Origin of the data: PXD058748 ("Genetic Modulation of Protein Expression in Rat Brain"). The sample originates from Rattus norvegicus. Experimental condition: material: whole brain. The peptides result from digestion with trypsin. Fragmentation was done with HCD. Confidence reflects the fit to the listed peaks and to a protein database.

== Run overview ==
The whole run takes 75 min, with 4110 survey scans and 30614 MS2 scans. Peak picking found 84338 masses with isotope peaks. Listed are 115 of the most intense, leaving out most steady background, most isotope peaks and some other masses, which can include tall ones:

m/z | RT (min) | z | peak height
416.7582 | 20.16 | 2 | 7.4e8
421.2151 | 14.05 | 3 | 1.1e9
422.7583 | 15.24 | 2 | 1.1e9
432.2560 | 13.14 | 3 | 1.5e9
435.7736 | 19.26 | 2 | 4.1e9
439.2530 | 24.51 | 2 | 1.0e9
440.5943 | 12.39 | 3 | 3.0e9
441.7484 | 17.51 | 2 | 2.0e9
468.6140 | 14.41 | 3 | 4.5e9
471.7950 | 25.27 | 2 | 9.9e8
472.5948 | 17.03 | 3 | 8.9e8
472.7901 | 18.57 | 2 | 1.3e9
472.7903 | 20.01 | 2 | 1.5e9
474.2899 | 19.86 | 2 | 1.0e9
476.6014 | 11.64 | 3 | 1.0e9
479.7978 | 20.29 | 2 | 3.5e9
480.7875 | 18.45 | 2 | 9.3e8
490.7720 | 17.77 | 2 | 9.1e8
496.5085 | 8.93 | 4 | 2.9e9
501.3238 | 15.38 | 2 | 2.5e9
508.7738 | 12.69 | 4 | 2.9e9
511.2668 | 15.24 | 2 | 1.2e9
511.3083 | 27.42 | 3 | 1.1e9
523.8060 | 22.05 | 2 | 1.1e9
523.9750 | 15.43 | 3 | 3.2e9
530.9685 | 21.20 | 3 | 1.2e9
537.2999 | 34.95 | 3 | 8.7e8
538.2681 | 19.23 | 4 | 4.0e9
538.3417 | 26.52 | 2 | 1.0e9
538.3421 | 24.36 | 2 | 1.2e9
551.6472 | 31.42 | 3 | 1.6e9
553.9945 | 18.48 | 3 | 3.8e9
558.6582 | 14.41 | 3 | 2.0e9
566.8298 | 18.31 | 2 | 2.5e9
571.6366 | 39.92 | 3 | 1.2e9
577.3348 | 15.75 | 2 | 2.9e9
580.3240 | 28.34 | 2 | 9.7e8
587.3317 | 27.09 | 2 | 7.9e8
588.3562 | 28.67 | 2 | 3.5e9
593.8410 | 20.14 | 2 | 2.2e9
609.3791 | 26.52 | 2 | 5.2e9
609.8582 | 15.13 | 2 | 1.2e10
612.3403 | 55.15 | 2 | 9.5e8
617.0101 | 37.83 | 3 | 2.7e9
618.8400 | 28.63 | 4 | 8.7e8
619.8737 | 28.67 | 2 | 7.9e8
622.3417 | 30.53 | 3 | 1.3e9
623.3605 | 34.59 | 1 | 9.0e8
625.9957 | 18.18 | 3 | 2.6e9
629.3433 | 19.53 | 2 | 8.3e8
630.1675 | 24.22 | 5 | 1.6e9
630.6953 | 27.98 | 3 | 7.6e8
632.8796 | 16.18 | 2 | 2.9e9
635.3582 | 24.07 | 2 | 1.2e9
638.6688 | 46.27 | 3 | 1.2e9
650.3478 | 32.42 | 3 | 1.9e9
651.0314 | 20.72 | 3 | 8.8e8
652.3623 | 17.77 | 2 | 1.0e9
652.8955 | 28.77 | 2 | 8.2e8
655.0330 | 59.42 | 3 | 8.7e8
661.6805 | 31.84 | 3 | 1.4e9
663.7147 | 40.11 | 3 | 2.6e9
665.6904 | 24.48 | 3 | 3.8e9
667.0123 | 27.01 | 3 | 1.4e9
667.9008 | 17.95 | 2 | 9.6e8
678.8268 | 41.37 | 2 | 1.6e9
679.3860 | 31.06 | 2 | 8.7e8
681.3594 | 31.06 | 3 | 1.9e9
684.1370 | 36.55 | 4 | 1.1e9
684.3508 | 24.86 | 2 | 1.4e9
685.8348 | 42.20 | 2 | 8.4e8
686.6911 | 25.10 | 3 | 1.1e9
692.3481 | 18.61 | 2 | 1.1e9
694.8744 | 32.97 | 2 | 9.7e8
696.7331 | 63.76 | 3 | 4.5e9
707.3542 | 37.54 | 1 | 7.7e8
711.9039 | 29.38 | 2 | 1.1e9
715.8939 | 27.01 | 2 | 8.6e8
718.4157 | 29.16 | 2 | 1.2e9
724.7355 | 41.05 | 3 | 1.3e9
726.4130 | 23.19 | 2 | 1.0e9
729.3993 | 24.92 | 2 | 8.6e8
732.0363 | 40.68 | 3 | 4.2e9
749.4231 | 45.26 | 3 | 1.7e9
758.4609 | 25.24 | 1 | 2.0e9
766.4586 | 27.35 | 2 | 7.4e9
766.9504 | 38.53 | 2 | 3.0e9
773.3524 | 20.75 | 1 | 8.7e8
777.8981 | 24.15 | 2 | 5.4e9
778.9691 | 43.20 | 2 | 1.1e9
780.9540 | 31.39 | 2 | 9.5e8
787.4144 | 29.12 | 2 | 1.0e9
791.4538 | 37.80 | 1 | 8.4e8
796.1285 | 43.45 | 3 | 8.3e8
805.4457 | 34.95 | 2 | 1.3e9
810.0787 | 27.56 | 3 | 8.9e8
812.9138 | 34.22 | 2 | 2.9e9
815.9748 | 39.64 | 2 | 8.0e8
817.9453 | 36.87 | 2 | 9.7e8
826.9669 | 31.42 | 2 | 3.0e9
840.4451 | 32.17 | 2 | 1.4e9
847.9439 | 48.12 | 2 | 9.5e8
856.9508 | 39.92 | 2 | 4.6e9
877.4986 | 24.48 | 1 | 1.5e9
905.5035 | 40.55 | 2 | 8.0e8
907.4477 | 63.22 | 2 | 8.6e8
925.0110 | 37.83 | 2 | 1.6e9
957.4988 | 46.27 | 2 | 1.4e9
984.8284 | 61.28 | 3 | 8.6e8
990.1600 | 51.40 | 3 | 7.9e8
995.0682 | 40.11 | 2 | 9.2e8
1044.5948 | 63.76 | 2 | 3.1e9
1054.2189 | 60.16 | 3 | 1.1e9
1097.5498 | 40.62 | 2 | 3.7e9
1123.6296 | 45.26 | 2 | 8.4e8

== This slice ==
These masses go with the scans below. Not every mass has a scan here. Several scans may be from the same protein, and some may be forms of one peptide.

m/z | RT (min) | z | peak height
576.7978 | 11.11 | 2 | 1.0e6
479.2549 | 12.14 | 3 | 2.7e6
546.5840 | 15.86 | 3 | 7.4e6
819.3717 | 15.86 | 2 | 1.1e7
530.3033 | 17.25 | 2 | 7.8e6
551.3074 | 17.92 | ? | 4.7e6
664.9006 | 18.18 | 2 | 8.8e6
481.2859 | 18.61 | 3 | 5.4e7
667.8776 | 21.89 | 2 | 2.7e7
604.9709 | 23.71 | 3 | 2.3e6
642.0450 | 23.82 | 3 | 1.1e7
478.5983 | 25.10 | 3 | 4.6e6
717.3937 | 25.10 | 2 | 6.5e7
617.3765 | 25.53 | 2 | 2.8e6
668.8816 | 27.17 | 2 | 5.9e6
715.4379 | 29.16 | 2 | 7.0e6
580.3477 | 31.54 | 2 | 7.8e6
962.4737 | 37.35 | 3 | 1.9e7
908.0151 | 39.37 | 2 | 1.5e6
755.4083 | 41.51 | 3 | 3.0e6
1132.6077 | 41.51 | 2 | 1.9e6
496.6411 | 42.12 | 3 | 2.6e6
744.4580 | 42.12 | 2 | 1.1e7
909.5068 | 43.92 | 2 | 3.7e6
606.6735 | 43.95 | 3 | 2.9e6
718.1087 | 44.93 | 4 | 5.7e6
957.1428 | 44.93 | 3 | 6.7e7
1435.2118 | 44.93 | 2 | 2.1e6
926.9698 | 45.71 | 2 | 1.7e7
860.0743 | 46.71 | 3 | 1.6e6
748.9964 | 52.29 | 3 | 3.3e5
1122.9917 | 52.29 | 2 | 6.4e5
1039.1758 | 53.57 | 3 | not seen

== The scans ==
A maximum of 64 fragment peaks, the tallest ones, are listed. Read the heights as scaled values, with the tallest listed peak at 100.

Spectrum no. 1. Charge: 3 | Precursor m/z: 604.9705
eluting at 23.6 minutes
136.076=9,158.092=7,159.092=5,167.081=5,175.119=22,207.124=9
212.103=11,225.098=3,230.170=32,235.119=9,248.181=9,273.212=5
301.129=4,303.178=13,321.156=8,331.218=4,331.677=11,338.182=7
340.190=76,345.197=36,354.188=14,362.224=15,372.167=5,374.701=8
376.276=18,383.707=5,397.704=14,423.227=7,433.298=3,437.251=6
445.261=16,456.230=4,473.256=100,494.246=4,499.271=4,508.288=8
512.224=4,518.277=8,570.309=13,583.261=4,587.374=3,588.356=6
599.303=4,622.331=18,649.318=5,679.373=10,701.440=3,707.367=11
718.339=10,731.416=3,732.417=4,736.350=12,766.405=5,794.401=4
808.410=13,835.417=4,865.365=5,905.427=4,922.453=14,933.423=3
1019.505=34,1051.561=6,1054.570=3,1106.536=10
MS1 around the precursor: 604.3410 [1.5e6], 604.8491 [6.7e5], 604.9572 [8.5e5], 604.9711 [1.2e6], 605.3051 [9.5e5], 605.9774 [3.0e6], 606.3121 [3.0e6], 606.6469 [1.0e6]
Putative IDs:
- (tmt)-DQPHSPNWNAVYR (confidence 99%)
Source protein: Cadherin-4 (Cdh4, Q63149)
Peak identities:
473.26  b2
345.20  b1
1019.51  y8
230.17  intact tag
175.12  y1
622.33  y5
445.26  a2
354.19  b4²⁺
397.70  b5²⁺
922.45  y7
570.31  b3
808.41  y6
707.37  b4
212.10  internal-PN
679.37  a4
1106.54  y9
207.12  internal-PH-CO
136.08  imm. Y
235.12  internal-PH
508.29  y4
321.16  y2-NH3
338.18  y2
158.09  y1-NH3
437.25  y3
372.17  internal-WNA
766.41  a5
159.09  imm. W
494.25  b7-H2O²⁺
794.40  b5
583.26  internal-PNWNA
905.43  y7-NH3
512.22  internal-PNWN
301.13  internal-NW
456.23  b2-NH3
225.10  internal-HS

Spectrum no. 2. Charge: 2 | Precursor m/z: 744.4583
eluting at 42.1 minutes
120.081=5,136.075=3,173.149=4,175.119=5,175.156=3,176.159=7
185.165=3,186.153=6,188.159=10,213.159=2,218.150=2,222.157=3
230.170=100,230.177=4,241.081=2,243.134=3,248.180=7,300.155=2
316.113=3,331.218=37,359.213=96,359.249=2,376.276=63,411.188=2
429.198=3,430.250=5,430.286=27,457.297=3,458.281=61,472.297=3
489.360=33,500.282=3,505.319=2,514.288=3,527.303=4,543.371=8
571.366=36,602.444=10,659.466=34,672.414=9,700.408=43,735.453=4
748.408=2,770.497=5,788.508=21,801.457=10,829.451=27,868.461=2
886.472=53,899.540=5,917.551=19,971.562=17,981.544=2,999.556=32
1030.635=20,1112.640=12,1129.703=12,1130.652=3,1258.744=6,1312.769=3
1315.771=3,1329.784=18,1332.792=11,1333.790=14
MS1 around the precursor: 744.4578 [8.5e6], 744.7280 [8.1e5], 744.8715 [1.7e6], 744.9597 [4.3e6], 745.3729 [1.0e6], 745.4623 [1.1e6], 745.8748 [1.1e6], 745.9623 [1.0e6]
Putative IDs:
- (tmt)-EVLEEGLLK(tmt) (confidence 99%)
Source protein: Myb-binding protein 1A (Mybbp1a, O35821)
Peak identities:
230.17  intact tag
359.21  b1
376.28  y1
458.28  b2
886.47  b6
700.41  b4
331.22  a1
571.37  b3
659.47  y4
489.36  y2
999.56  b7
829.45  b5
430.29  a2
788.51  y5
1030.64  y7
917.55  y6
971.56  a7
1112.64  b8
1129.70  y8
801.46  a5
602.44  y3
672.41  a4
543.37  a3
899.54  y6-H2O
770.50  y5-H2O
735.45  p-H2O²⁺
429.20  internal-LEEG
316.11  internal-EEG
185.17  internal-VL-CO
243.13  internal-LE
981.54  b7-H2O
868.46  b6-H2O
300.16  internal-EGL
359.25  y1-NH3
213.16  internal-VL

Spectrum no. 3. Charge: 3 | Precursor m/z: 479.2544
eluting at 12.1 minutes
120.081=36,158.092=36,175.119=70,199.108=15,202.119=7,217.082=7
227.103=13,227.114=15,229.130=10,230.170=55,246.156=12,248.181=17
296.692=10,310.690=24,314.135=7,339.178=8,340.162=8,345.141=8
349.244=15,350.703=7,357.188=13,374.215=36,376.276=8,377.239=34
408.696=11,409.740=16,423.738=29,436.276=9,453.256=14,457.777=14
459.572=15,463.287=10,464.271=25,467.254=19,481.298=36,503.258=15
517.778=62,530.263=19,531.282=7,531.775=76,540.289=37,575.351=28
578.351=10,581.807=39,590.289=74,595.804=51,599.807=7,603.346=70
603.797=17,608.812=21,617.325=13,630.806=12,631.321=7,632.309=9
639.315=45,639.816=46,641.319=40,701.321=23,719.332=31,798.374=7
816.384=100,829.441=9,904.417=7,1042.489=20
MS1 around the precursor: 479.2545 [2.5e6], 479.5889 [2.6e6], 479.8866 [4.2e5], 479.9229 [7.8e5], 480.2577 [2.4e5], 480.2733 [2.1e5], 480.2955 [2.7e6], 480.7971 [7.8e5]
Putative IDs:
- (tmt)-FSRPESEQAR (confidence 99%)
Source protein: RNA polymerase III subunit E (Polr3e, D3ZP45)
Peak identities:
816.38  y7
531.78  b7²⁺
590.29  y5
175.12  y1
603.35  b3-NH3
230.17  intact tag
595.80  b8²⁺
158.09  y1-NH3
374.22  y3
120.08  imm. F
377.24  b1
719.33  y6
423.74  b5²⁺
464.27  b2
310.69  b3²⁺
701.32  y6-H2O
1042.49  y9-NH3
467.25  b6²⁺
530.26  y9²⁺
199.11  internal-PE-CO
349.24  a1
503.26  y4
227.10  internal-PE
357.19  y3-NH3
246.16  y2
408.70  y7²⁺
229.13  y2-NH3
829.44  b5-NH3
436.28  a2
345.14  internal-SEQ
350.70  b4-NH3²⁺
631.32  b9²⁺
217.08  internal-ES
798.37  y7-H2O
314.14  internal-PES

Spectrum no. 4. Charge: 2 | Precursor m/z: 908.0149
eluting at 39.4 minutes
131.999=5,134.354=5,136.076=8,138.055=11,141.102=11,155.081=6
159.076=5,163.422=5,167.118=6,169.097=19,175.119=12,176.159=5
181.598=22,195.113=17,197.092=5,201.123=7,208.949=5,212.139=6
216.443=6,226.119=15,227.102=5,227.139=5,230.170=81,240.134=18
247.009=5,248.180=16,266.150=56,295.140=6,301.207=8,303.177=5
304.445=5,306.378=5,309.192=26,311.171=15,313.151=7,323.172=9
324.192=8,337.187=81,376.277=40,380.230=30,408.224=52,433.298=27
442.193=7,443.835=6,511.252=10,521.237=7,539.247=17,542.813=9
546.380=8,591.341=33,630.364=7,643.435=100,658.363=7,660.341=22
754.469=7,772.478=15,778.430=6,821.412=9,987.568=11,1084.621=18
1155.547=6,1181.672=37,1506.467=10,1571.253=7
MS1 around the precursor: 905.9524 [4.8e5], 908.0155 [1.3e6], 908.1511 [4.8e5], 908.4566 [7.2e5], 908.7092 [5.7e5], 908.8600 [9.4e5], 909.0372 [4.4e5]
Putative IDs:
- (ac)-ALPPAAAPPGASEPLGK(tmt) (confidence 99%)
Source protein: Eukaryotic translation initiation factor 4E family member 3 (Eif4e3, A0ABK0LLS4)
Peak identities:
643.44  y4
230.17  intact tag
337.19  internal-PPAA
266.15  internal-PPA
408.22  internal-PPAAA
376.28  y1
1181.67  y10
591.34  y10²⁺
433.30  y2
240.13  internal-PAA
1084.62  y9
539.25  internal-PPGASE
311.17  internal-PAAA
772.48  y5
226.12  internal-PGA
987.57  y8
542.81  y9²⁺
323.17  internal-APPG
546.38  y3
324.19  b3
442.19  internal-PGASE
754.47  y5-H2O
313.15  internal-PGAS
227.14  b2

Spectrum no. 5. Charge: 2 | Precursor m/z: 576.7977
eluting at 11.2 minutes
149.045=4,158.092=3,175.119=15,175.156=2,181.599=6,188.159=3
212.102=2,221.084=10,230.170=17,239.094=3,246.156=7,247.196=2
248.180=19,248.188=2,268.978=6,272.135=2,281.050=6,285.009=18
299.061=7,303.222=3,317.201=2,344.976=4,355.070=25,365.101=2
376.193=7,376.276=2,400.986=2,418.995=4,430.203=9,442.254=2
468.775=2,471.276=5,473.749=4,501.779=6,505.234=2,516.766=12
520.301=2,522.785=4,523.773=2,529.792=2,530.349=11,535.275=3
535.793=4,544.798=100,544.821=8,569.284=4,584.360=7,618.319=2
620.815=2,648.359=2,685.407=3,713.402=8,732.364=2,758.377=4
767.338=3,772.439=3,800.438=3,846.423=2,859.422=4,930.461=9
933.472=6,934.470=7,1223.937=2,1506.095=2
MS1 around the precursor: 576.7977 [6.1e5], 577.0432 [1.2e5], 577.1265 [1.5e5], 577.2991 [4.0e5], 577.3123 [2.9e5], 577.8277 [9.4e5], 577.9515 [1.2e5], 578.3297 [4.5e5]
Putative IDs:
- (tmt)-TGM(ox)IESNR (confidence 90%)
Source protein: Disks large homolog 3 (Dlg3, Q62936)
Peak identities:
544.80  p-CH4SO²⁺
230.17  intact tag
175.12  y1
713.40  b5-CH4SO
376.19  y3
584.36  b4-CH4SO
471.28  b3-CH4SO
758.38  y7-CH4SO
303.22  a1
158.09  y1-NH3
800.44  b6-CH4SO
535.28  b3
272.14  y2-NH3
648.36  b4
505.23  y4
846.42  b6-H2O
618.32  y5

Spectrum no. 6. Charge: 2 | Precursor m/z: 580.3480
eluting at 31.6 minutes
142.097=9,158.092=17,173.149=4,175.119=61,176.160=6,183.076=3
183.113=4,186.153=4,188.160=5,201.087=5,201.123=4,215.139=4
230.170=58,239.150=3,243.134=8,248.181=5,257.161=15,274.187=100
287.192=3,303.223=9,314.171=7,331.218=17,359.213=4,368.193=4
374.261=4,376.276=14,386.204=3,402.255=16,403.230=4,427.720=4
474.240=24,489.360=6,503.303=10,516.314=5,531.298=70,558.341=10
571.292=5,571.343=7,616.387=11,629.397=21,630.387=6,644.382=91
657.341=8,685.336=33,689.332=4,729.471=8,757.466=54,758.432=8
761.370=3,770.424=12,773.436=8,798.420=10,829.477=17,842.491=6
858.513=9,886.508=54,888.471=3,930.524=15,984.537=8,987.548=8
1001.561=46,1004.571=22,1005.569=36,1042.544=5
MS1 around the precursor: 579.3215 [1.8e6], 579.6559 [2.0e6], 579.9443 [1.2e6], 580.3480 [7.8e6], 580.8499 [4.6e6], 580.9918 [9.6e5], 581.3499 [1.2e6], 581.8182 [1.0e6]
Putative IDs:
- (tmt)-TAELLEVR (confidence 99%)
Source protein: Protein ZNF365 (Znf365, Q5PQS2)
Peak identities:
274.19  y2
644.38  b4
531.30  b3
175.12  y1
230.17  intact tag
886.51  b6
757.47  b5
629.40  y5
331.22  b1
158.09  y1-NH3
829.48  y7
402.26  b2
257.16  y2-NH3
616.39  a4
503.30  a3
858.51  a6
303.22  a1
729.47  a5
243.13  internal-EL
571.34  p-H2O²⁺
314.17  internal-AEL
201.09  internal-AE
516.31  y4
374.26  a2
215.14  internal-EL-CO
403.23  y3
183.08  internal-AE-H2O
386.20  y3-NH3

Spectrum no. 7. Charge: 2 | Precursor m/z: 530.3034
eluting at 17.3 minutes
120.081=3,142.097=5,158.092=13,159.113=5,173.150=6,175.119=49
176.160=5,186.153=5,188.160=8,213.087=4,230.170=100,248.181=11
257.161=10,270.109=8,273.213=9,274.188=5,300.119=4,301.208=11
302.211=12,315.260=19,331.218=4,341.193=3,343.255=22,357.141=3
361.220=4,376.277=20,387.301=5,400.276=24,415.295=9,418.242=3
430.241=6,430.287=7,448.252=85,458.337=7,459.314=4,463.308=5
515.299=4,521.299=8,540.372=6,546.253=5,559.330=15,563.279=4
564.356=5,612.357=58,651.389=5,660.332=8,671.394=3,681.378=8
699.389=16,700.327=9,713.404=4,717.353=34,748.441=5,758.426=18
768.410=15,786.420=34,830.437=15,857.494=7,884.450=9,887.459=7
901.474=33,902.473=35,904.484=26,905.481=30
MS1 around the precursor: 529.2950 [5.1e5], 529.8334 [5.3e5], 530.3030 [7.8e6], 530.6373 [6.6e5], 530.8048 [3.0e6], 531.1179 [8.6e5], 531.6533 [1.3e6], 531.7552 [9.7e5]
Putative IDs:
- (tmt)-LGPDSSVR (confidence 99%)
Source protein: E3 ubiquitin-protein ligase (Hectd1, D3ZLS5)
Peak identities:
230.17  intact tag
448.25  y4
612.36  b4
175.12  y1
786.42  b6
717.35  y7
400.28  b2
343.26  b1
315.26  a1
758.43  a6
699.39  b5
768.41  b6-H2O
158.09  y1-NH3
257.16  y2-NH3
700.33  y7-NH3
521.30  p-H2O²⁺
660.33  y6
681.38  b5-H2O
270.11  internal-GPD
430.24  y4-H2O
274.19  y2
546.25  y5-NH3
361.22  y3
563.28  y5
213.09  internal-PD
300.12  internal-PDS
671.39  a5
357.14  internal-GPDS

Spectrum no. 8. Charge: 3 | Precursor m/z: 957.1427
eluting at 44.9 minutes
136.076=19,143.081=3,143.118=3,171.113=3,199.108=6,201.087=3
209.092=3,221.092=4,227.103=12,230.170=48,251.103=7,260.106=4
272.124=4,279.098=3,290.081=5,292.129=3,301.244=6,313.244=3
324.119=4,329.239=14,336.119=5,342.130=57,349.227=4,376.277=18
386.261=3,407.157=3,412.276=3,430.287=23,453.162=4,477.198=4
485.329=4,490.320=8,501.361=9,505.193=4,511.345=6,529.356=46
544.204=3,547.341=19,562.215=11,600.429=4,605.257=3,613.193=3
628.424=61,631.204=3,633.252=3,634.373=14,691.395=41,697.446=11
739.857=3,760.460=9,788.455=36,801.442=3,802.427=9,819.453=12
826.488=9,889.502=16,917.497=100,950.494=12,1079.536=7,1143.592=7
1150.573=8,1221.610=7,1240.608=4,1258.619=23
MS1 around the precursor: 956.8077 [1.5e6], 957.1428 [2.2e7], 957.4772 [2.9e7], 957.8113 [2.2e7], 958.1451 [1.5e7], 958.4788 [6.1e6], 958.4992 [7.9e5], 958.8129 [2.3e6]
Putative IDs:
- (tmt)-VTVVC(cam)EPEDYGAVAAEMQGSGNK(tmt) (confidence 99%)
Source protein: Bifunctional purine biosynthesis protein ATIC (Atic, O35567)
Peak identities:
917.50  b6
628.42  b4
342.13  internal-PED
230.17  intact tag
529.36  b3
691.40  y5
788.46  b5
1258.62  b9
430.29  b2
136.08  imm. Y
547.34  y3
376.28  y1
889.50  a6
634.37  y4
329.24  b1
950.49  y7
819.45  y6
227.10  internal-EP
562.22  internal-PEDYG
802.43  y6-NH3
760.46  a5
501.36  a3
490.32  y2
1150.57  y9
1143.59  b8
1079.54  y8
251.10  internal-DY-CO
1221.61  y10
199.11  internal-EP-CO
301.24  a1
511.35  b3-H2O
290.08  internal-C(cam)E
336.12  internal-DYG
221.09  internal-YG
260.11  internal-VC(cam)
1240.61  b9-H2O
600.43  a4
324.12  internal-PED-H2O
505.19  internal-PEDY
272.12  internal-AAE
201.09  internal-AE
633.25  internal-PEDYGA
143.08  internal-AA
143.12  internal-AV-CO
209.09  internal-EP-H2O
171.11  internal-AV
407.16  internal-DYGA
292.13  internal-YGA
279.10  internal-DY
412.28  b2-H2O
801.44  y6-H2O

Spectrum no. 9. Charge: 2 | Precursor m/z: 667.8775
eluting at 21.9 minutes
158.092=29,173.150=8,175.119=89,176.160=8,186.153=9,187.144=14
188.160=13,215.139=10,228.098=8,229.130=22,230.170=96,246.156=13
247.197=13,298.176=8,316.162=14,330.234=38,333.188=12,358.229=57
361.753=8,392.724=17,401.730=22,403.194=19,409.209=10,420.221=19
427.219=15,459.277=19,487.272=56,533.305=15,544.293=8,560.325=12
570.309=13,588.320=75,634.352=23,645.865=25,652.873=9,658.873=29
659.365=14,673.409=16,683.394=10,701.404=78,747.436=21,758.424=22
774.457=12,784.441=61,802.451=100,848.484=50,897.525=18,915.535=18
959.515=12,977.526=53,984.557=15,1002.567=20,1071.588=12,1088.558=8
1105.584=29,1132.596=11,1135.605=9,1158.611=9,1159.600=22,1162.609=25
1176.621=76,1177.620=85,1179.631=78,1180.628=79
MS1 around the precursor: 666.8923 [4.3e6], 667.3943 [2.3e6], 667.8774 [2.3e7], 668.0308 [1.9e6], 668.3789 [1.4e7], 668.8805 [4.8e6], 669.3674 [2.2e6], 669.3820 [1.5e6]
Putative IDs:
- (tmt)-QETLTISSAR (confidence 99%)
Source protein: Mast/stem cell growth factor receptor (Kit, Q63116)
Peak identities:
802.45  b5
230.17  intact tag
175.12  y1
701.40  b4
588.32  b3
784.44  b5-H2O
358.23  b1
487.27  b2
977.53  y9
848.48  y8
330.23  a1
658.87  p-H2O²⁺
158.09  y1-NH3
634.35  y6
229.13  y2-NH3
747.44  y7
1002.57  b7
420.22  y4
459.28  a2
403.19  y4-NH3
915.54  b6
897.53  b6-H2O
673.41  a4
984.56  b7-H2O
533.31  y5
187.14  internal-TL-CO
316.16  y3-NH3
659.37  p-NH3²⁺
570.31  b3-H2O
246.16  y2
1071.59  b8-H2O
333.19  y3
560.33  a3
774.46  a5
959.52  y9-H2O
215.14  internal-TL
683.39  b4-H2O

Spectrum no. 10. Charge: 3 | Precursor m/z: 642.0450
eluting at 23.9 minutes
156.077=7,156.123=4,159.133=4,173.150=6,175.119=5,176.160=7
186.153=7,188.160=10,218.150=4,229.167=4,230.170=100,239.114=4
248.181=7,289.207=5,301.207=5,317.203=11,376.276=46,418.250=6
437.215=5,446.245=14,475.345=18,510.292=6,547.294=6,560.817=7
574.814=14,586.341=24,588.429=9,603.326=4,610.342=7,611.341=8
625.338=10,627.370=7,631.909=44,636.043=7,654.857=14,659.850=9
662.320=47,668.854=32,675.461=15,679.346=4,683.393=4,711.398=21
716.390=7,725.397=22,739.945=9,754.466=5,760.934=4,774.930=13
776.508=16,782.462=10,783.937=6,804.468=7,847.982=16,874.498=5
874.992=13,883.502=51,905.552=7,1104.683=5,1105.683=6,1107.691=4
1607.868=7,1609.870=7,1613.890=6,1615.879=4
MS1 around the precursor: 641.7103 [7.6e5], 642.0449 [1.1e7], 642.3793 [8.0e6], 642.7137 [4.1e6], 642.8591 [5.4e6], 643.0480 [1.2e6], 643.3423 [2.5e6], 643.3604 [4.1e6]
Putative IDs:
- (tmt)-SETDK(tmt)ETSLVK(tmt) (confidence 99%)
Source protein: Centrosomal protein 170 (Cep170, A0A0G2K315)
Peak identities:
230.17  intact tag
662.32  b4
376.28  y1
631.91  y7²⁺
668.85  b8²⁺
725.40  b9²⁺
475.35  y2
776.51  y5
675.46  y4
446.25  b2
574.81  b6²⁺
774.93  b10²⁺
317.20  b1
625.34  b7²⁺
739.95  y9²⁺
588.43  y3
659.85  b8-H2O²⁺
905.55  y6
716.39  b9-H2O²⁺
804.47  y10²⁺
636.04  p-H2O³⁺
418.25  a2
510.29  b5²⁺
547.29  b3
289.21  a1

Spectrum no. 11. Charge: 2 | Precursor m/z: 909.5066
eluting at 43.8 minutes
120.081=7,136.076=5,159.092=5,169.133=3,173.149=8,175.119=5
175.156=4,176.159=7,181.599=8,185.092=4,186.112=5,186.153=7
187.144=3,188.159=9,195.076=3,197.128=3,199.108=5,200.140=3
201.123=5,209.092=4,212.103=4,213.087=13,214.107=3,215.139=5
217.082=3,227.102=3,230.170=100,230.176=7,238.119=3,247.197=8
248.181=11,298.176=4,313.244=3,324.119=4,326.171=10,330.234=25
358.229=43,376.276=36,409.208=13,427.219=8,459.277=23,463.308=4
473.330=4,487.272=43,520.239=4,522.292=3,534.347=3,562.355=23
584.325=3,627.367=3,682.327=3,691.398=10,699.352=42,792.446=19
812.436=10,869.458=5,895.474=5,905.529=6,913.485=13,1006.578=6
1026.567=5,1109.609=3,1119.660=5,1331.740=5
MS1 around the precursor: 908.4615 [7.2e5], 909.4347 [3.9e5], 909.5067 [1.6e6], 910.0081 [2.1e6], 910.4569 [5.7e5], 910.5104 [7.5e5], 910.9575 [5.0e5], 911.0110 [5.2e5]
Putative IDs:
- (tmt)-QEPDITITEWK(tmt) (confidence 99%)
Source protein: Phosphorylase b kinase regulatory subunit (Phkb, Q5RKH5)
Peak identities:
230.17  intact tag
487.27  b2
358.23  b1
699.35  b4
376.28  y1
330.23  a1
459.28  a2
562.36  y2
792.45  y4
213.09  internal-PD
913.49  b6
691.40  y3
812.44  b5
326.17  internal-PDI
427.22  internal-PDIT
1006.58  y6
905.53  y5
199.11  internal-EP-CO
895.47  b6-H2O
159.09  imm. W
1331.74  y9
1119.66  y7
215.14  internal-IT
1026.57  b7
185.09  internal-PD-CO
209.09  internal-EP-H2O
187.14  internal-IT-CO
197.13  internal-IT-H2O
227.10  internal-EP
584.33  b3
682.33  b4-NH3
1109.61  b8-H2O

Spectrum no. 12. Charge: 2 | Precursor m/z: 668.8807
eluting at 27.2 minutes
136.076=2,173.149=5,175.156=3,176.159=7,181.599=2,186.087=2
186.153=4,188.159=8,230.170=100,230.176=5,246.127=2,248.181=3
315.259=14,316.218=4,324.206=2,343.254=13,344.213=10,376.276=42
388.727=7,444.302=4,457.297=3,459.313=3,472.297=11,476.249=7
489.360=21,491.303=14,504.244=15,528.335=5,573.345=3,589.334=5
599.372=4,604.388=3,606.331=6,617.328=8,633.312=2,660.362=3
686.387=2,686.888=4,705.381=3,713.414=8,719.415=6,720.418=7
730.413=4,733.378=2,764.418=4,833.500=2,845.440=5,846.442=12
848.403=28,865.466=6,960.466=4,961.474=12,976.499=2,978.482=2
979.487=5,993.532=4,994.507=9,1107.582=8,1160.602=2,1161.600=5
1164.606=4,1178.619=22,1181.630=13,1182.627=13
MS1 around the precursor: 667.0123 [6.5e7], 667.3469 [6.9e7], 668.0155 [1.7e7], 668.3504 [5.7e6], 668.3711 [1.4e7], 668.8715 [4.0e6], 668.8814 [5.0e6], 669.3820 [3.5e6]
Putative IDs:
- (tmt)-IETC(cam)DIK(tmt) (confidence 99%)
Source protein: Lipoyl amidotransferase LIPT1, mitochondrial (Lipt1, A0A8I5ZRJ8)
Peak identities:
230.17  intact tag
376.28  y1
848.40  b5
489.36  y2
315.26  a1
343.25  b1
472.30  b2
994.51  y6
865.47  y5
764.42  y4
444.30  a2
660.36  p-NH3²⁺
573.35  b3
604.39  y3
705.38  a4
976.50  y6-H2O
733.38  b4

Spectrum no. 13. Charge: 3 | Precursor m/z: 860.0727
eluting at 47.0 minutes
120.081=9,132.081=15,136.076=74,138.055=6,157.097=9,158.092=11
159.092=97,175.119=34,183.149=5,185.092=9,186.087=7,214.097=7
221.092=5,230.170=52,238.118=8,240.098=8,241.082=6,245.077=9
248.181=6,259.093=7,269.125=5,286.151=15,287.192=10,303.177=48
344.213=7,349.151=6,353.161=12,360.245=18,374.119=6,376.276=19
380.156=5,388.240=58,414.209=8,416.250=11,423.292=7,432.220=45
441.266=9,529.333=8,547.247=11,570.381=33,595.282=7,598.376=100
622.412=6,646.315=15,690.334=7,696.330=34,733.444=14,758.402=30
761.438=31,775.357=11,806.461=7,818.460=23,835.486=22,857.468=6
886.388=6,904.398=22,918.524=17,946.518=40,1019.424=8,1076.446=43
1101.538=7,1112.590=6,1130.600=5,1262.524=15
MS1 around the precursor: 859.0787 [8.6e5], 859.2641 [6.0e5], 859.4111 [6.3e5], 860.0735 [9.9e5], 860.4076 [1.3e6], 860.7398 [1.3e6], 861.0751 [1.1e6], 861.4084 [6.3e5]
Putative IDs:
- (tmt)-GTPLYGQPSWWGDEEVDEQR (confidence 99%)
Source protein: Centrosomal protein 170 (Cep170, A0A0G2K315)
Peak identities:
598.38  b4
159.09  imm. W
136.08  imm. Y
388.24  b2
230.17  intact tag
303.18  y2
432.22  y3
1076.45  y9
946.52  b7
175.12  y1
570.38  a4
761.44  b5
818.46  b6
904.40  y7
360.25  a2
918.52  a7
1262.52  y10
646.32  y5
286.15  y2-NH3
733.44  a5
547.25  y4
775.36  y6
158.09  y1-NH3
287.19  b1
185.09  internal-PS
157.10  internal-PS-CO
245.08  internal-DE
414.21  y3-H2O
1019.42  y8
259.09  internal-EE
186.09  internal-GQ
374.12  internal-DEE
886.39  y7-H2O
1112.59  b9-H2O
241.08  internal-EE-H2O
349.15  internal-YGQ
1130.60  b9
221.09  internal-YG

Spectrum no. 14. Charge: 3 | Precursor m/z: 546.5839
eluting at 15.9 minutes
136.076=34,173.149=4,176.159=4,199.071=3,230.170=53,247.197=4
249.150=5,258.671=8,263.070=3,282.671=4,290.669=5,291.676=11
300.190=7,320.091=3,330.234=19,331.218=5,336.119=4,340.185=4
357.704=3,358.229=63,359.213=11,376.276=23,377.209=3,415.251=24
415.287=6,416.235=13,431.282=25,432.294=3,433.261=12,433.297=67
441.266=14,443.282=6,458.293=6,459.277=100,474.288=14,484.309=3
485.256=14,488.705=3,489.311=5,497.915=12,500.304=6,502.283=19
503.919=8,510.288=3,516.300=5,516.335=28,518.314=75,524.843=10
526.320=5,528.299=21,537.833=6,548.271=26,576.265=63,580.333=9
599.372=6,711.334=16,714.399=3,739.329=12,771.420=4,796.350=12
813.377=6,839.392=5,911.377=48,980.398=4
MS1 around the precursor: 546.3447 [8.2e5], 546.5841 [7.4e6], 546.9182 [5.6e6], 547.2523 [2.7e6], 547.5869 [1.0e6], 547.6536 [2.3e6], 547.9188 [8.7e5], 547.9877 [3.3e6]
Putative IDs:
- (tmt)-EGC(cam)YGDM(ox)M(ox)GK(tmt) (confidence 99%)
Source protein: Versican core protein (Fragments) (Vcan, Q9ERB4)
Peak identities:
433.30  y2
576.27  b3
230.17  intact tag
911.38  b6
136.08  imm. Y
516.34  y3-CH4SO
548.27  a3
376.28  y1
711.33  a4
416.24  b2
796.35  b5
739.33  b4
359.21  b1
580.33  y3
258.67  y3-CH4SO²⁺
415.29  y2-H2O
331.22  a1
290.67  y3²⁺
336.12  internal-YGD
320.09  internal-GDM(ox)

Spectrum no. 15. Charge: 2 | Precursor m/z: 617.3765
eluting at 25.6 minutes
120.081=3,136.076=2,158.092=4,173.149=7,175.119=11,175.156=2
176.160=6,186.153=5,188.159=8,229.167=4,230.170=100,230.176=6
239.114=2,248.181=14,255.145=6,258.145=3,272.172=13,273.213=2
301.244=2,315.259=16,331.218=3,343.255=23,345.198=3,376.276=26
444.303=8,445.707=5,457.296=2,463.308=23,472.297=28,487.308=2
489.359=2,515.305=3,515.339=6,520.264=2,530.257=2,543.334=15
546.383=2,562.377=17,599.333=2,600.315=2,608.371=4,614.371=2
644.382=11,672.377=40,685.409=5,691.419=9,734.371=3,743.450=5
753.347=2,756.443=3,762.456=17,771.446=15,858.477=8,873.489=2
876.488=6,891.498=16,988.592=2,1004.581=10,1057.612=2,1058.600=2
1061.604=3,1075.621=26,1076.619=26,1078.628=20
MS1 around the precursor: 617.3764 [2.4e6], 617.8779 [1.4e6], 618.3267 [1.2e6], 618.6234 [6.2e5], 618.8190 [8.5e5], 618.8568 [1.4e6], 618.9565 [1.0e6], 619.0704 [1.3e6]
Putative IDs:
- (tmt)-LEAEVSK(tmt) (confidence 99%)
Source protein: Protein diaphanous homolog 1 (Diaph1, F1M775) (or a close relative)
Peak identities:
230.17  intact tag
672.38  b4
472.30  b2
376.28  y1
343.26  b1
463.31  y2
562.38  y3
762.46  y5
891.50  y6
315.26  a1
771.45  b5
543.33  b3
644.38  a4
691.42  y4
444.30  a2
858.48  b6
515.34  a3
743.45  a5
608.37  p-H2O²⁺
873.49  y6-H2O

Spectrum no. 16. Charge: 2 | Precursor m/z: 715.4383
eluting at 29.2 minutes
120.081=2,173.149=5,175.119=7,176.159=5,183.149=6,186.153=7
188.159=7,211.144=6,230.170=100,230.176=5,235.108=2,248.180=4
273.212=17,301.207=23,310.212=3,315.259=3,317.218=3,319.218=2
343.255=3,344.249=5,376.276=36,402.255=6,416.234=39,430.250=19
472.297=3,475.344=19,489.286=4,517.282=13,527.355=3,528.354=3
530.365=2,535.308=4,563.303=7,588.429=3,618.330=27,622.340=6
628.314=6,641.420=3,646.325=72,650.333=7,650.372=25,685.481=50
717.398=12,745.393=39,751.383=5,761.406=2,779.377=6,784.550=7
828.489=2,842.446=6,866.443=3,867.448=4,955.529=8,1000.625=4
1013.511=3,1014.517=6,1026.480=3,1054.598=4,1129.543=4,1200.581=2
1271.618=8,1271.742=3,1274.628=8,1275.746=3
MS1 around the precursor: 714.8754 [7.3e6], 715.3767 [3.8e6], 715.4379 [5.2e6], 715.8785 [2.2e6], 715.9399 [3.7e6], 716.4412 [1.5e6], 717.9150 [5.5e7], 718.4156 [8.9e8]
Putative IDs:
- (tmt)-AESEVPIVK(tmt) (confidence 99%)
Source protein: Centrosomal protein 170 (Cep170, A0A0G2K315)
Peak identities:
230.17  intact tag
646.33  b4
685.48  y4
745.39  b5
376.28  y1
618.33  a4
301.21  b1
475.34  y2
430.25  b2
273.21  a1
517.28  b3
717.40  a5
955.53  b7
784.55  y5
402.26  a2
211.14  internal-PI
183.15  internal-PI-CO
628.31  b4-H2O
842.45  b6
489.29  a3
1000.63  y7
1054.60  b8
310.21  internal-VPI
588.43  y3

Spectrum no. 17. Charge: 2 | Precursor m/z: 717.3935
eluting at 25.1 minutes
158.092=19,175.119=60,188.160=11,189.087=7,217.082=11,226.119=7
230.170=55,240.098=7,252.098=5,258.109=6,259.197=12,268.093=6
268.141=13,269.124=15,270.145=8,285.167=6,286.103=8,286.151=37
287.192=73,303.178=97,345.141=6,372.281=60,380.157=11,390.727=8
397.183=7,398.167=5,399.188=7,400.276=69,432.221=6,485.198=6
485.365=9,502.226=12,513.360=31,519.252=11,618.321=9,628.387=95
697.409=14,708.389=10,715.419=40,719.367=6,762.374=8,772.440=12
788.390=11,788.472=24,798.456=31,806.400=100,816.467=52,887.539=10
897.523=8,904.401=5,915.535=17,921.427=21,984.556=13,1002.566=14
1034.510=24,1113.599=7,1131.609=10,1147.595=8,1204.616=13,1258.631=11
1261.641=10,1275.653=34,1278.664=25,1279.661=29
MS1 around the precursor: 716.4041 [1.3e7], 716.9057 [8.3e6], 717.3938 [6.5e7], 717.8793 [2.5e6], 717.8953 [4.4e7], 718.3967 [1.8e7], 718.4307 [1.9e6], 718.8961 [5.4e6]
Putative IDs:
- (tmt)-GIIDSTVSEQR (confidence 99%)
Source protein: Plasma membrane calcium-transporting ATPase 1 (Atp2b1, P11505)
Peak identities:
806.40  y7
303.18  y2
628.39  b4
287.19  b1
400.28  b2
175.12  y1
372.28  a2
230.17  intact tag
816.47  b6
715.42  b5
286.15  y2-NH3
513.36  b3
798.46  b6-H2O
1034.51  y9
788.47  a6
921.43  y8
158.09  y1-NH3
915.54  b7
1002.57  b8
697.41  b5-H2O
984.56  b8-H2O
502.23  y4-NH3
259.20  a1
788.39  y7-H2O
519.25  y4
217.08  internal-SE
1131.61  b9
708.39  p-H2O²⁺
887.54  a7
485.37  a3
618.32  y5
897.52  b7-H2O
1147.60  y10
1113.60  b9-H2O
240.10  internal-EQ-H2O
189.09  internal-ST
432.22  y3
719.37  y6
345.14  internal-SEQ
258.11  internal-EQ
285.17  y2-H2O
904.40  y8-NH3

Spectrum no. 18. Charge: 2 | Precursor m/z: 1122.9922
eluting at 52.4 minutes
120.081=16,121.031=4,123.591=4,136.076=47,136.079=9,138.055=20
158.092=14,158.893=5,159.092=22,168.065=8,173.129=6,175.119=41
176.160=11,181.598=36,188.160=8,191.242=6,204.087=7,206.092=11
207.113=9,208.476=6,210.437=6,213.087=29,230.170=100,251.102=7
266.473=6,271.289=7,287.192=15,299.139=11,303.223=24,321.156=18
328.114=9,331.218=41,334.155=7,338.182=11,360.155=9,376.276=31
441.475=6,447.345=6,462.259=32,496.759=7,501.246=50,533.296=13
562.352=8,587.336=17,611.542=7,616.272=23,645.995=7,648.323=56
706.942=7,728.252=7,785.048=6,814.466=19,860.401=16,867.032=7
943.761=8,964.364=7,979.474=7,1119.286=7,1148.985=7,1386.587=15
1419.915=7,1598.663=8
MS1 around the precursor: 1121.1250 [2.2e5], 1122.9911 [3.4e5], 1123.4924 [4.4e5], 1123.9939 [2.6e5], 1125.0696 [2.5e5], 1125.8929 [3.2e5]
Putative IDs:
- (tmt)-TMADPDFWAYSDDYYR (confidence 99%)
Source protein: RING-type E3 ubiquitin transferase (Pja1, A0A8I6AEG5)
Peak identities:
230.17  intact tag
648.32  b4
501.25  y3
136.08  imm. Y
175.12  y1
331.22  b1
462.26  b2
213.09  internal-DP
303.22  a1
616.27  y4
159.09  imm. W
321.16  y2-NH3
120.08  imm. F
860.40  b6
158.09  y1-NH3
533.30  b3
338.18  y2
360.16  internal-PDF
328.11  internal-DPD
251.10  internal-YS
964.36  y7-NH3
334.16  internal-FW

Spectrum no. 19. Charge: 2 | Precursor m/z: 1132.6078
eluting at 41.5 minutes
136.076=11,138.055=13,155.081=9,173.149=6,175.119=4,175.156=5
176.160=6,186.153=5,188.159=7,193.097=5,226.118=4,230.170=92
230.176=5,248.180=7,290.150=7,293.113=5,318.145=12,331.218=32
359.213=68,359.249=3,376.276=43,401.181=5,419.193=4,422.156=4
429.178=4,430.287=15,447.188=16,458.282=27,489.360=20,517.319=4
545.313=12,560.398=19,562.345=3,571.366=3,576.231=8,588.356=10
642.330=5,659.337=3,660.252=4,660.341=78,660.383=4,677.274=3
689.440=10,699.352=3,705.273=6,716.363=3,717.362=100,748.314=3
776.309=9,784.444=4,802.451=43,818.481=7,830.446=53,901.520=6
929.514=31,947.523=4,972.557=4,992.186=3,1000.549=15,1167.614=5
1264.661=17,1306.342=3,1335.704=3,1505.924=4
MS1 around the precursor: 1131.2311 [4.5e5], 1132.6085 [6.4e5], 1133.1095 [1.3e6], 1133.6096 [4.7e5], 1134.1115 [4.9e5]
Putative IDs:
- (tmt)-EVSDGIVAPGYEEEALK(tmt) (confidence 99%)
Source protein: Bifunctional purine biosynthesis protein ATIC (Atic, O35567)
Peak identities:
717.36  b5
230.17  intact tag
660.34  b4
359.21  b1
830.45  b6
376.28  y1
802.45  a6
331.22  a1
929.51  b7
458.28  b2
489.36  y2
560.40  y3
1264.66  y9
447.19  internal-PGYE
430.29  a2
1000.55  b8
318.15  internal-PGY
545.31  b3
136.08  imm. Y
689.44  y4
155.08  internal-PG
576.23  internal-PGYEE
818.48  y5
705.27  internal-PGYEEE
901.52  a7
1167.61  y8
642.33  b4-H2O
293.11  internal-YE
947.52  y6
517.32  a3
422.16  internal-YEE
226.12  internal-APG
972.56  a8
699.35  b5-H2O
1335.70  y10
359.25  y1-NH3

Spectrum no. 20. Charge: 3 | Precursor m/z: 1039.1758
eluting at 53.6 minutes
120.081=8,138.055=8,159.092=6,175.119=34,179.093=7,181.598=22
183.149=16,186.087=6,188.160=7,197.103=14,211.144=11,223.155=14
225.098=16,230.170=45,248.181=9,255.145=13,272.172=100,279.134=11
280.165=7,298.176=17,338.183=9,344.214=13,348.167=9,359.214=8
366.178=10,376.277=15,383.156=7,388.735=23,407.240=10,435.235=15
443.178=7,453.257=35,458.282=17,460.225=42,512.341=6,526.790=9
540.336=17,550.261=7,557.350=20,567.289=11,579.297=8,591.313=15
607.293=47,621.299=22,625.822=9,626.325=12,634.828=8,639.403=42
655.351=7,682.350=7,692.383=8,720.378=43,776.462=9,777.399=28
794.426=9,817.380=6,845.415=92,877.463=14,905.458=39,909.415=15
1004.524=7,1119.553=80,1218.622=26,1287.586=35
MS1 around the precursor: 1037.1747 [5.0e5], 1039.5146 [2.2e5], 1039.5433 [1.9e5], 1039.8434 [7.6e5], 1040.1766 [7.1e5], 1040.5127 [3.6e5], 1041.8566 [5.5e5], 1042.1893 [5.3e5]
Putative IDs:
- (tmt)-NPVVHEFESVELSC(cam)IITDSQTNDPR (confidence 90%)
Source protein: Junctional adhesion molecule C (Jam3, Q68FQ2)
Peak identities:
272.17  y2
230.17  intact tag
639.40  b4
453.26  b6²⁺
175.12  y1
388.74  b5²⁺
540.34  b3
591.31  b8²⁺
255.15  y2-NH3
344.21  b1
626.33  b9-H2O²⁺ M+1
366.18  internal-VHE
625.82  b9-H2O²⁺
526.79  b7²⁺
348.17  internal-VHE-H2O
776.46  b5
120.08  imm. F
634.83  b9²⁺
512.34  a3
817.38  y7

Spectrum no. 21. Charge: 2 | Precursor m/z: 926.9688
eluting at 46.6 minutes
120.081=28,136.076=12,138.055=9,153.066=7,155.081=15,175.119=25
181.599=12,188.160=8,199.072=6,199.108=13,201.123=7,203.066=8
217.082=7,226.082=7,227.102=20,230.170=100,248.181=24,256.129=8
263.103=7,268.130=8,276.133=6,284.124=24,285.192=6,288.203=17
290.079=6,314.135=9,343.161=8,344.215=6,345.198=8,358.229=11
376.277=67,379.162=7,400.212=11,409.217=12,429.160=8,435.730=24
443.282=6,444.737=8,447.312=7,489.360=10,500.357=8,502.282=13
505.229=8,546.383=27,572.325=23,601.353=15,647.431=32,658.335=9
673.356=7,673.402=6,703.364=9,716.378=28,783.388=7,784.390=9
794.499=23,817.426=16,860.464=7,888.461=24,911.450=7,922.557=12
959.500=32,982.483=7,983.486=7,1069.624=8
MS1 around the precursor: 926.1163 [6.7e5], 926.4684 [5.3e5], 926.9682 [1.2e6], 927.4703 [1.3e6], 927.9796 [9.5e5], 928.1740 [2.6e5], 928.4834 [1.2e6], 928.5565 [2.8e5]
Putative IDs:
- (ac)-AGPESDGQFQFTGIK(tmt) (confidence 99%)
Source protein: ATP synthase F(0) complex subunit k, mitochondrial (Atp5mk, Q9JJW3)
Peak identities:
230.17  intact tag
376.28  y1
647.43  y4
120.08  imm. F
546.38  y3
284.12  internal-GPE
794.50  y5
922.56  y6
489.36  y2
314.14  internal-PES
268.13  b3
429.16  internal-PESD
1069.62  y7
379.16  b4-H2O
153.07  b2-H2O

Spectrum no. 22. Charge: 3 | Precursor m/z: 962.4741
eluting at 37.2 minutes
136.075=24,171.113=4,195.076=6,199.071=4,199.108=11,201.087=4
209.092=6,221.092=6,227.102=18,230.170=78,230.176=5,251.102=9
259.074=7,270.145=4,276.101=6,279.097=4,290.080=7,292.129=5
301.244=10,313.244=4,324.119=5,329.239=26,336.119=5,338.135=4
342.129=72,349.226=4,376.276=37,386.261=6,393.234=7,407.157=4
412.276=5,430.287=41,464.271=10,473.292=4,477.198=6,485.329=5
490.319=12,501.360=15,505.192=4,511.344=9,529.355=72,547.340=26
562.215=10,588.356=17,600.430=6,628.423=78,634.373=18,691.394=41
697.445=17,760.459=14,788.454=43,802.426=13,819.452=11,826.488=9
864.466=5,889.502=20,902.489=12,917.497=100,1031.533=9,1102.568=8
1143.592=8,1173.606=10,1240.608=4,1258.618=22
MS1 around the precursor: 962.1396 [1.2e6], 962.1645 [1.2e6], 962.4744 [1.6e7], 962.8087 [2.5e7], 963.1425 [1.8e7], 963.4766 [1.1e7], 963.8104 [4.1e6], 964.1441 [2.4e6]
Relative to scan 8, the neutral mass is about 15.99 Da heavier. The peaks in common include that scan's b8, b9, y1, y2, y3, y4, y5 and y6.
Putative IDs:
- (tmt)-VTVVC(cam)EPEDYGAVAAEM(ox)QGSGNK(tmt) (confidence 99%)
Source protein: Bifunctional purine biosynthesis protein ATIC (Atic, O35567)
Peak identities:
917.50  b6
230.17  intact tag
628.42  b4
529.36  b3
342.13  internal-PED
788.45  b5
430.29  b2
691.39  y5
376.28  y1
329.24  b1
547.34  y3
136.08  imm. Y
1258.62  b9
889.50  a6
634.37  y4
227.10  internal-EP
501.36  a3
760.46  a5
802.43  y6-NH3
902.49  y7-CH4SO
490.32  y2
819.45  y6
199.11  internal-EP-CO
1173.61  y10-CH4SO
562.22  internal-PEDYG
301.24  a1
511.34  b3-H2O
1031.53  y8-CH4SO
251.10  internal-DY-CO
1143.59  b8
1102.57  y9-CH4SO
290.08  internal-C(cam)E
209.09  internal-EP-H2O
276.10  internal-M(ox)Q
221.09  internal-YG
600.43  a4
336.12  internal-DYG
412.28  b2-H2O
292.13  internal-YGA
324.12  internal-PED-H2O
171.11  internal-AV
407.16  internal-DYGA
201.09  internal-AE
505.19  internal-PEDY
279.10  internal-DY
473.29  y2-NH3
1240.61  b9-H2O

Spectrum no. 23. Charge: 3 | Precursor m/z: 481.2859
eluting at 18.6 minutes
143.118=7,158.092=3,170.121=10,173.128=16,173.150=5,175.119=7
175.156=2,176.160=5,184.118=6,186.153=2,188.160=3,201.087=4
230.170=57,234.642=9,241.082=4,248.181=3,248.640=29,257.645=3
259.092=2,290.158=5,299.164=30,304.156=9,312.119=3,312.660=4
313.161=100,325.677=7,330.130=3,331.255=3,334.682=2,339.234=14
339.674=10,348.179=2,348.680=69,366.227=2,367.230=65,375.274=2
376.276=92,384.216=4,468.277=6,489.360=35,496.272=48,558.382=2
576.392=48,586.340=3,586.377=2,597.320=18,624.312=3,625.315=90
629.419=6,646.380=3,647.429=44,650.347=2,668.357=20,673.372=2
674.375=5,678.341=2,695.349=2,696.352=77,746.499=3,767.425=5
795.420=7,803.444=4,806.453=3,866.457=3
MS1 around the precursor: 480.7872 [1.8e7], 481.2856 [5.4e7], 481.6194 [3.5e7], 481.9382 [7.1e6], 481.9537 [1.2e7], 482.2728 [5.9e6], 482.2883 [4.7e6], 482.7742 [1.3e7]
Putative IDs:
- (tmt)-HEEAVASLK(tmt) (confidence 99%)
Source protein: Disks large homolog 3 (Dlg3, Q62936)
Peak identities:
313.16  b3²⁺
376.28  y1
625.32  b3
696.35  b4
348.68  b4²⁺
367.23  b1
230.17  intact tag
496.27  b2
576.39  y3
647.43  y4
489.36  y2
248.64  b2²⁺
668.36  a4
597.32  a3
339.23  a1
339.67  b4-H2O²⁺
304.16  b3-H2O²⁺
795.42  b5
468.28  a2
629.42  y4-H2O
184.12  b1²⁺
767.43  a5
201.09  internal-EA
241.08  internal-EE-H2O
330.13  internal-EEA
312.12  internal-EEA-H2O
866.46  b6
746.50  y5
259.09  internal-EE
558.38  y3-H2O
678.34  b4-H2O

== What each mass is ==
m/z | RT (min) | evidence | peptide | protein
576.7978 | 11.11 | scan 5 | (tmt)-TGM(ox)IESNR | Dlg3
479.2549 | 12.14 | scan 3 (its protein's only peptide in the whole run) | (tmt)-FSRPESEQAR | Polr3e (rests on one peptide)
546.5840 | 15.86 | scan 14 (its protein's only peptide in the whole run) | (tmt)-EGC(cam)YGDM(ox)M(ox)GK(tmt) | Vcan (rests on one peptide)
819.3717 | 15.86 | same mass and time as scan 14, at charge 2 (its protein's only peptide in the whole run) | (tmt)-EGC(cam)YGDM(ox)M(ox)GK(tmt) | Vcan (rests on one peptide)
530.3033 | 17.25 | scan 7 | (tmt)-LGPDSSVR | Hectd1
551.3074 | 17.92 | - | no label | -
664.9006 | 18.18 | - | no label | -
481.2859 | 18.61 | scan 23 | (tmt)-HEEAVASLK(tmt) | Dlg3
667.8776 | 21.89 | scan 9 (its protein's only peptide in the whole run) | (tmt)-QETLTISSAR | Kit (rests on one peptide)
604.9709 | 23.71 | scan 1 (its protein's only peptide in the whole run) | (tmt)-DQPHSPNWNAVYR | Cdh4 (rests on one peptide)
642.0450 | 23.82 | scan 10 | (tmt)-SETDK(tmt)ETSLVK(tmt) | Cep170
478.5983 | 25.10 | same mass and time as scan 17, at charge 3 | (tmt)-GIIDSTVSEQR | Atp2b1
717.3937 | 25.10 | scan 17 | (tmt)-GIIDSTVSEQR | Atp2b1
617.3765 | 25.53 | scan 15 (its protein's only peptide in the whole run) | (tmt)-LEAEVSK(tmt) | Diaph1 (or a close relative) (rests on one peptide)
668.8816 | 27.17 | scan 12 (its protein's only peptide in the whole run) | (tmt)-IETC(cam)DIK(tmt) | Lipt1 (rests on one peptide)
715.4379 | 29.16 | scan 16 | (tmt)-AESEVPIVK(tmt) | Cep170
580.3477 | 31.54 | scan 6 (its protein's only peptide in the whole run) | (tmt)-TAELLEVR | Znf365 (rests on one peptide)
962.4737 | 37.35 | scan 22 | (tmt)-VTVVC(cam)EPEDYGAVAAEM(ox)QGSGNK(tmt) | Atic
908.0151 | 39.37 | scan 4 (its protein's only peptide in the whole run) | (ac)-ALPPAAAPPGASEPLGK(tmt) | Eif4e3 (rests on one peptide)
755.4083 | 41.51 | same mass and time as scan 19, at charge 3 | (tmt)-EVSDGIVAPGYEEEALK(tmt) | Atic
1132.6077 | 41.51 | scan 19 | (tmt)-EVSDGIVAPGYEEEALK(tmt) | Atic
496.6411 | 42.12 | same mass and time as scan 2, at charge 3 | (tmt)-EVLEEGLLK(tmt) | Mybbp1a
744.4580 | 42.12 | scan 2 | (tmt)-EVLEEGLLK(tmt) | Mybbp1a
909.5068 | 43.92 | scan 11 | (tmt)-QEPDITITEWK(tmt) | Phkb
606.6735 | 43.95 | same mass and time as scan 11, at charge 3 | (tmt)-QEPDITITEWK(tmt) | Phkb
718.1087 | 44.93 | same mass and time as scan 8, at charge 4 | (tmt)-VTVVC(cam)EPEDYGAVAAEMQGSGNK(tmt) | Atic
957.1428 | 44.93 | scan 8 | (tmt)-VTVVC(cam)EPEDYGAVAAEMQGSGNK(tmt) | Atic
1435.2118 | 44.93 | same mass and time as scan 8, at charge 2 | (tmt)-VTVVC(cam)EPEDYGAVAAEMQGSGNK(tmt) | Atic
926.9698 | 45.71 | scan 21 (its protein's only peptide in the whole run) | (ac)-AGPESDGQFQFTGIK(tmt) | Atp5mk (rests on one peptide)
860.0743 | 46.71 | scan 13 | (tmt)-GTPLYGQPSWWGDEEVDEQR | Cep170
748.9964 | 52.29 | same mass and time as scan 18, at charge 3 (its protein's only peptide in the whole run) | (tmt)-TMADPDFWAYSDDYYR | Pja1 (rests on one peptide)
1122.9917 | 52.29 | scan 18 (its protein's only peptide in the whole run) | (tmt)-TMADPDFWAYSDDYYR | Pja1 (rests on one peptide)
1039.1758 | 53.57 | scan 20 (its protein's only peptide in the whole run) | (tmt)-NPVVHEFESVELSC(cam)IITDSQTNDPR | Jam3 (rests on one peptide)

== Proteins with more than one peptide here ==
- Scans 5 and 23: 2 peptides of Disks large homolog 3 (Dlg3, Q62936). These scans cover residues 309-317 and 602-609 of its 849 residues.
- Scans 8, 19 and 22: 2 peptides of Bifunctional purine biosynthesis protein ATIC (Atic, O35567). These scans cover residues 142-164 and 336-352 of its 592 residues.
- Scans 10, 13 and 16: 3 peptides of Centrosomal protein 170 (Cep170, A0A0G2K315). These scans cover residues 172-191, 786-796 and 1521-1529 of its 1650 residues.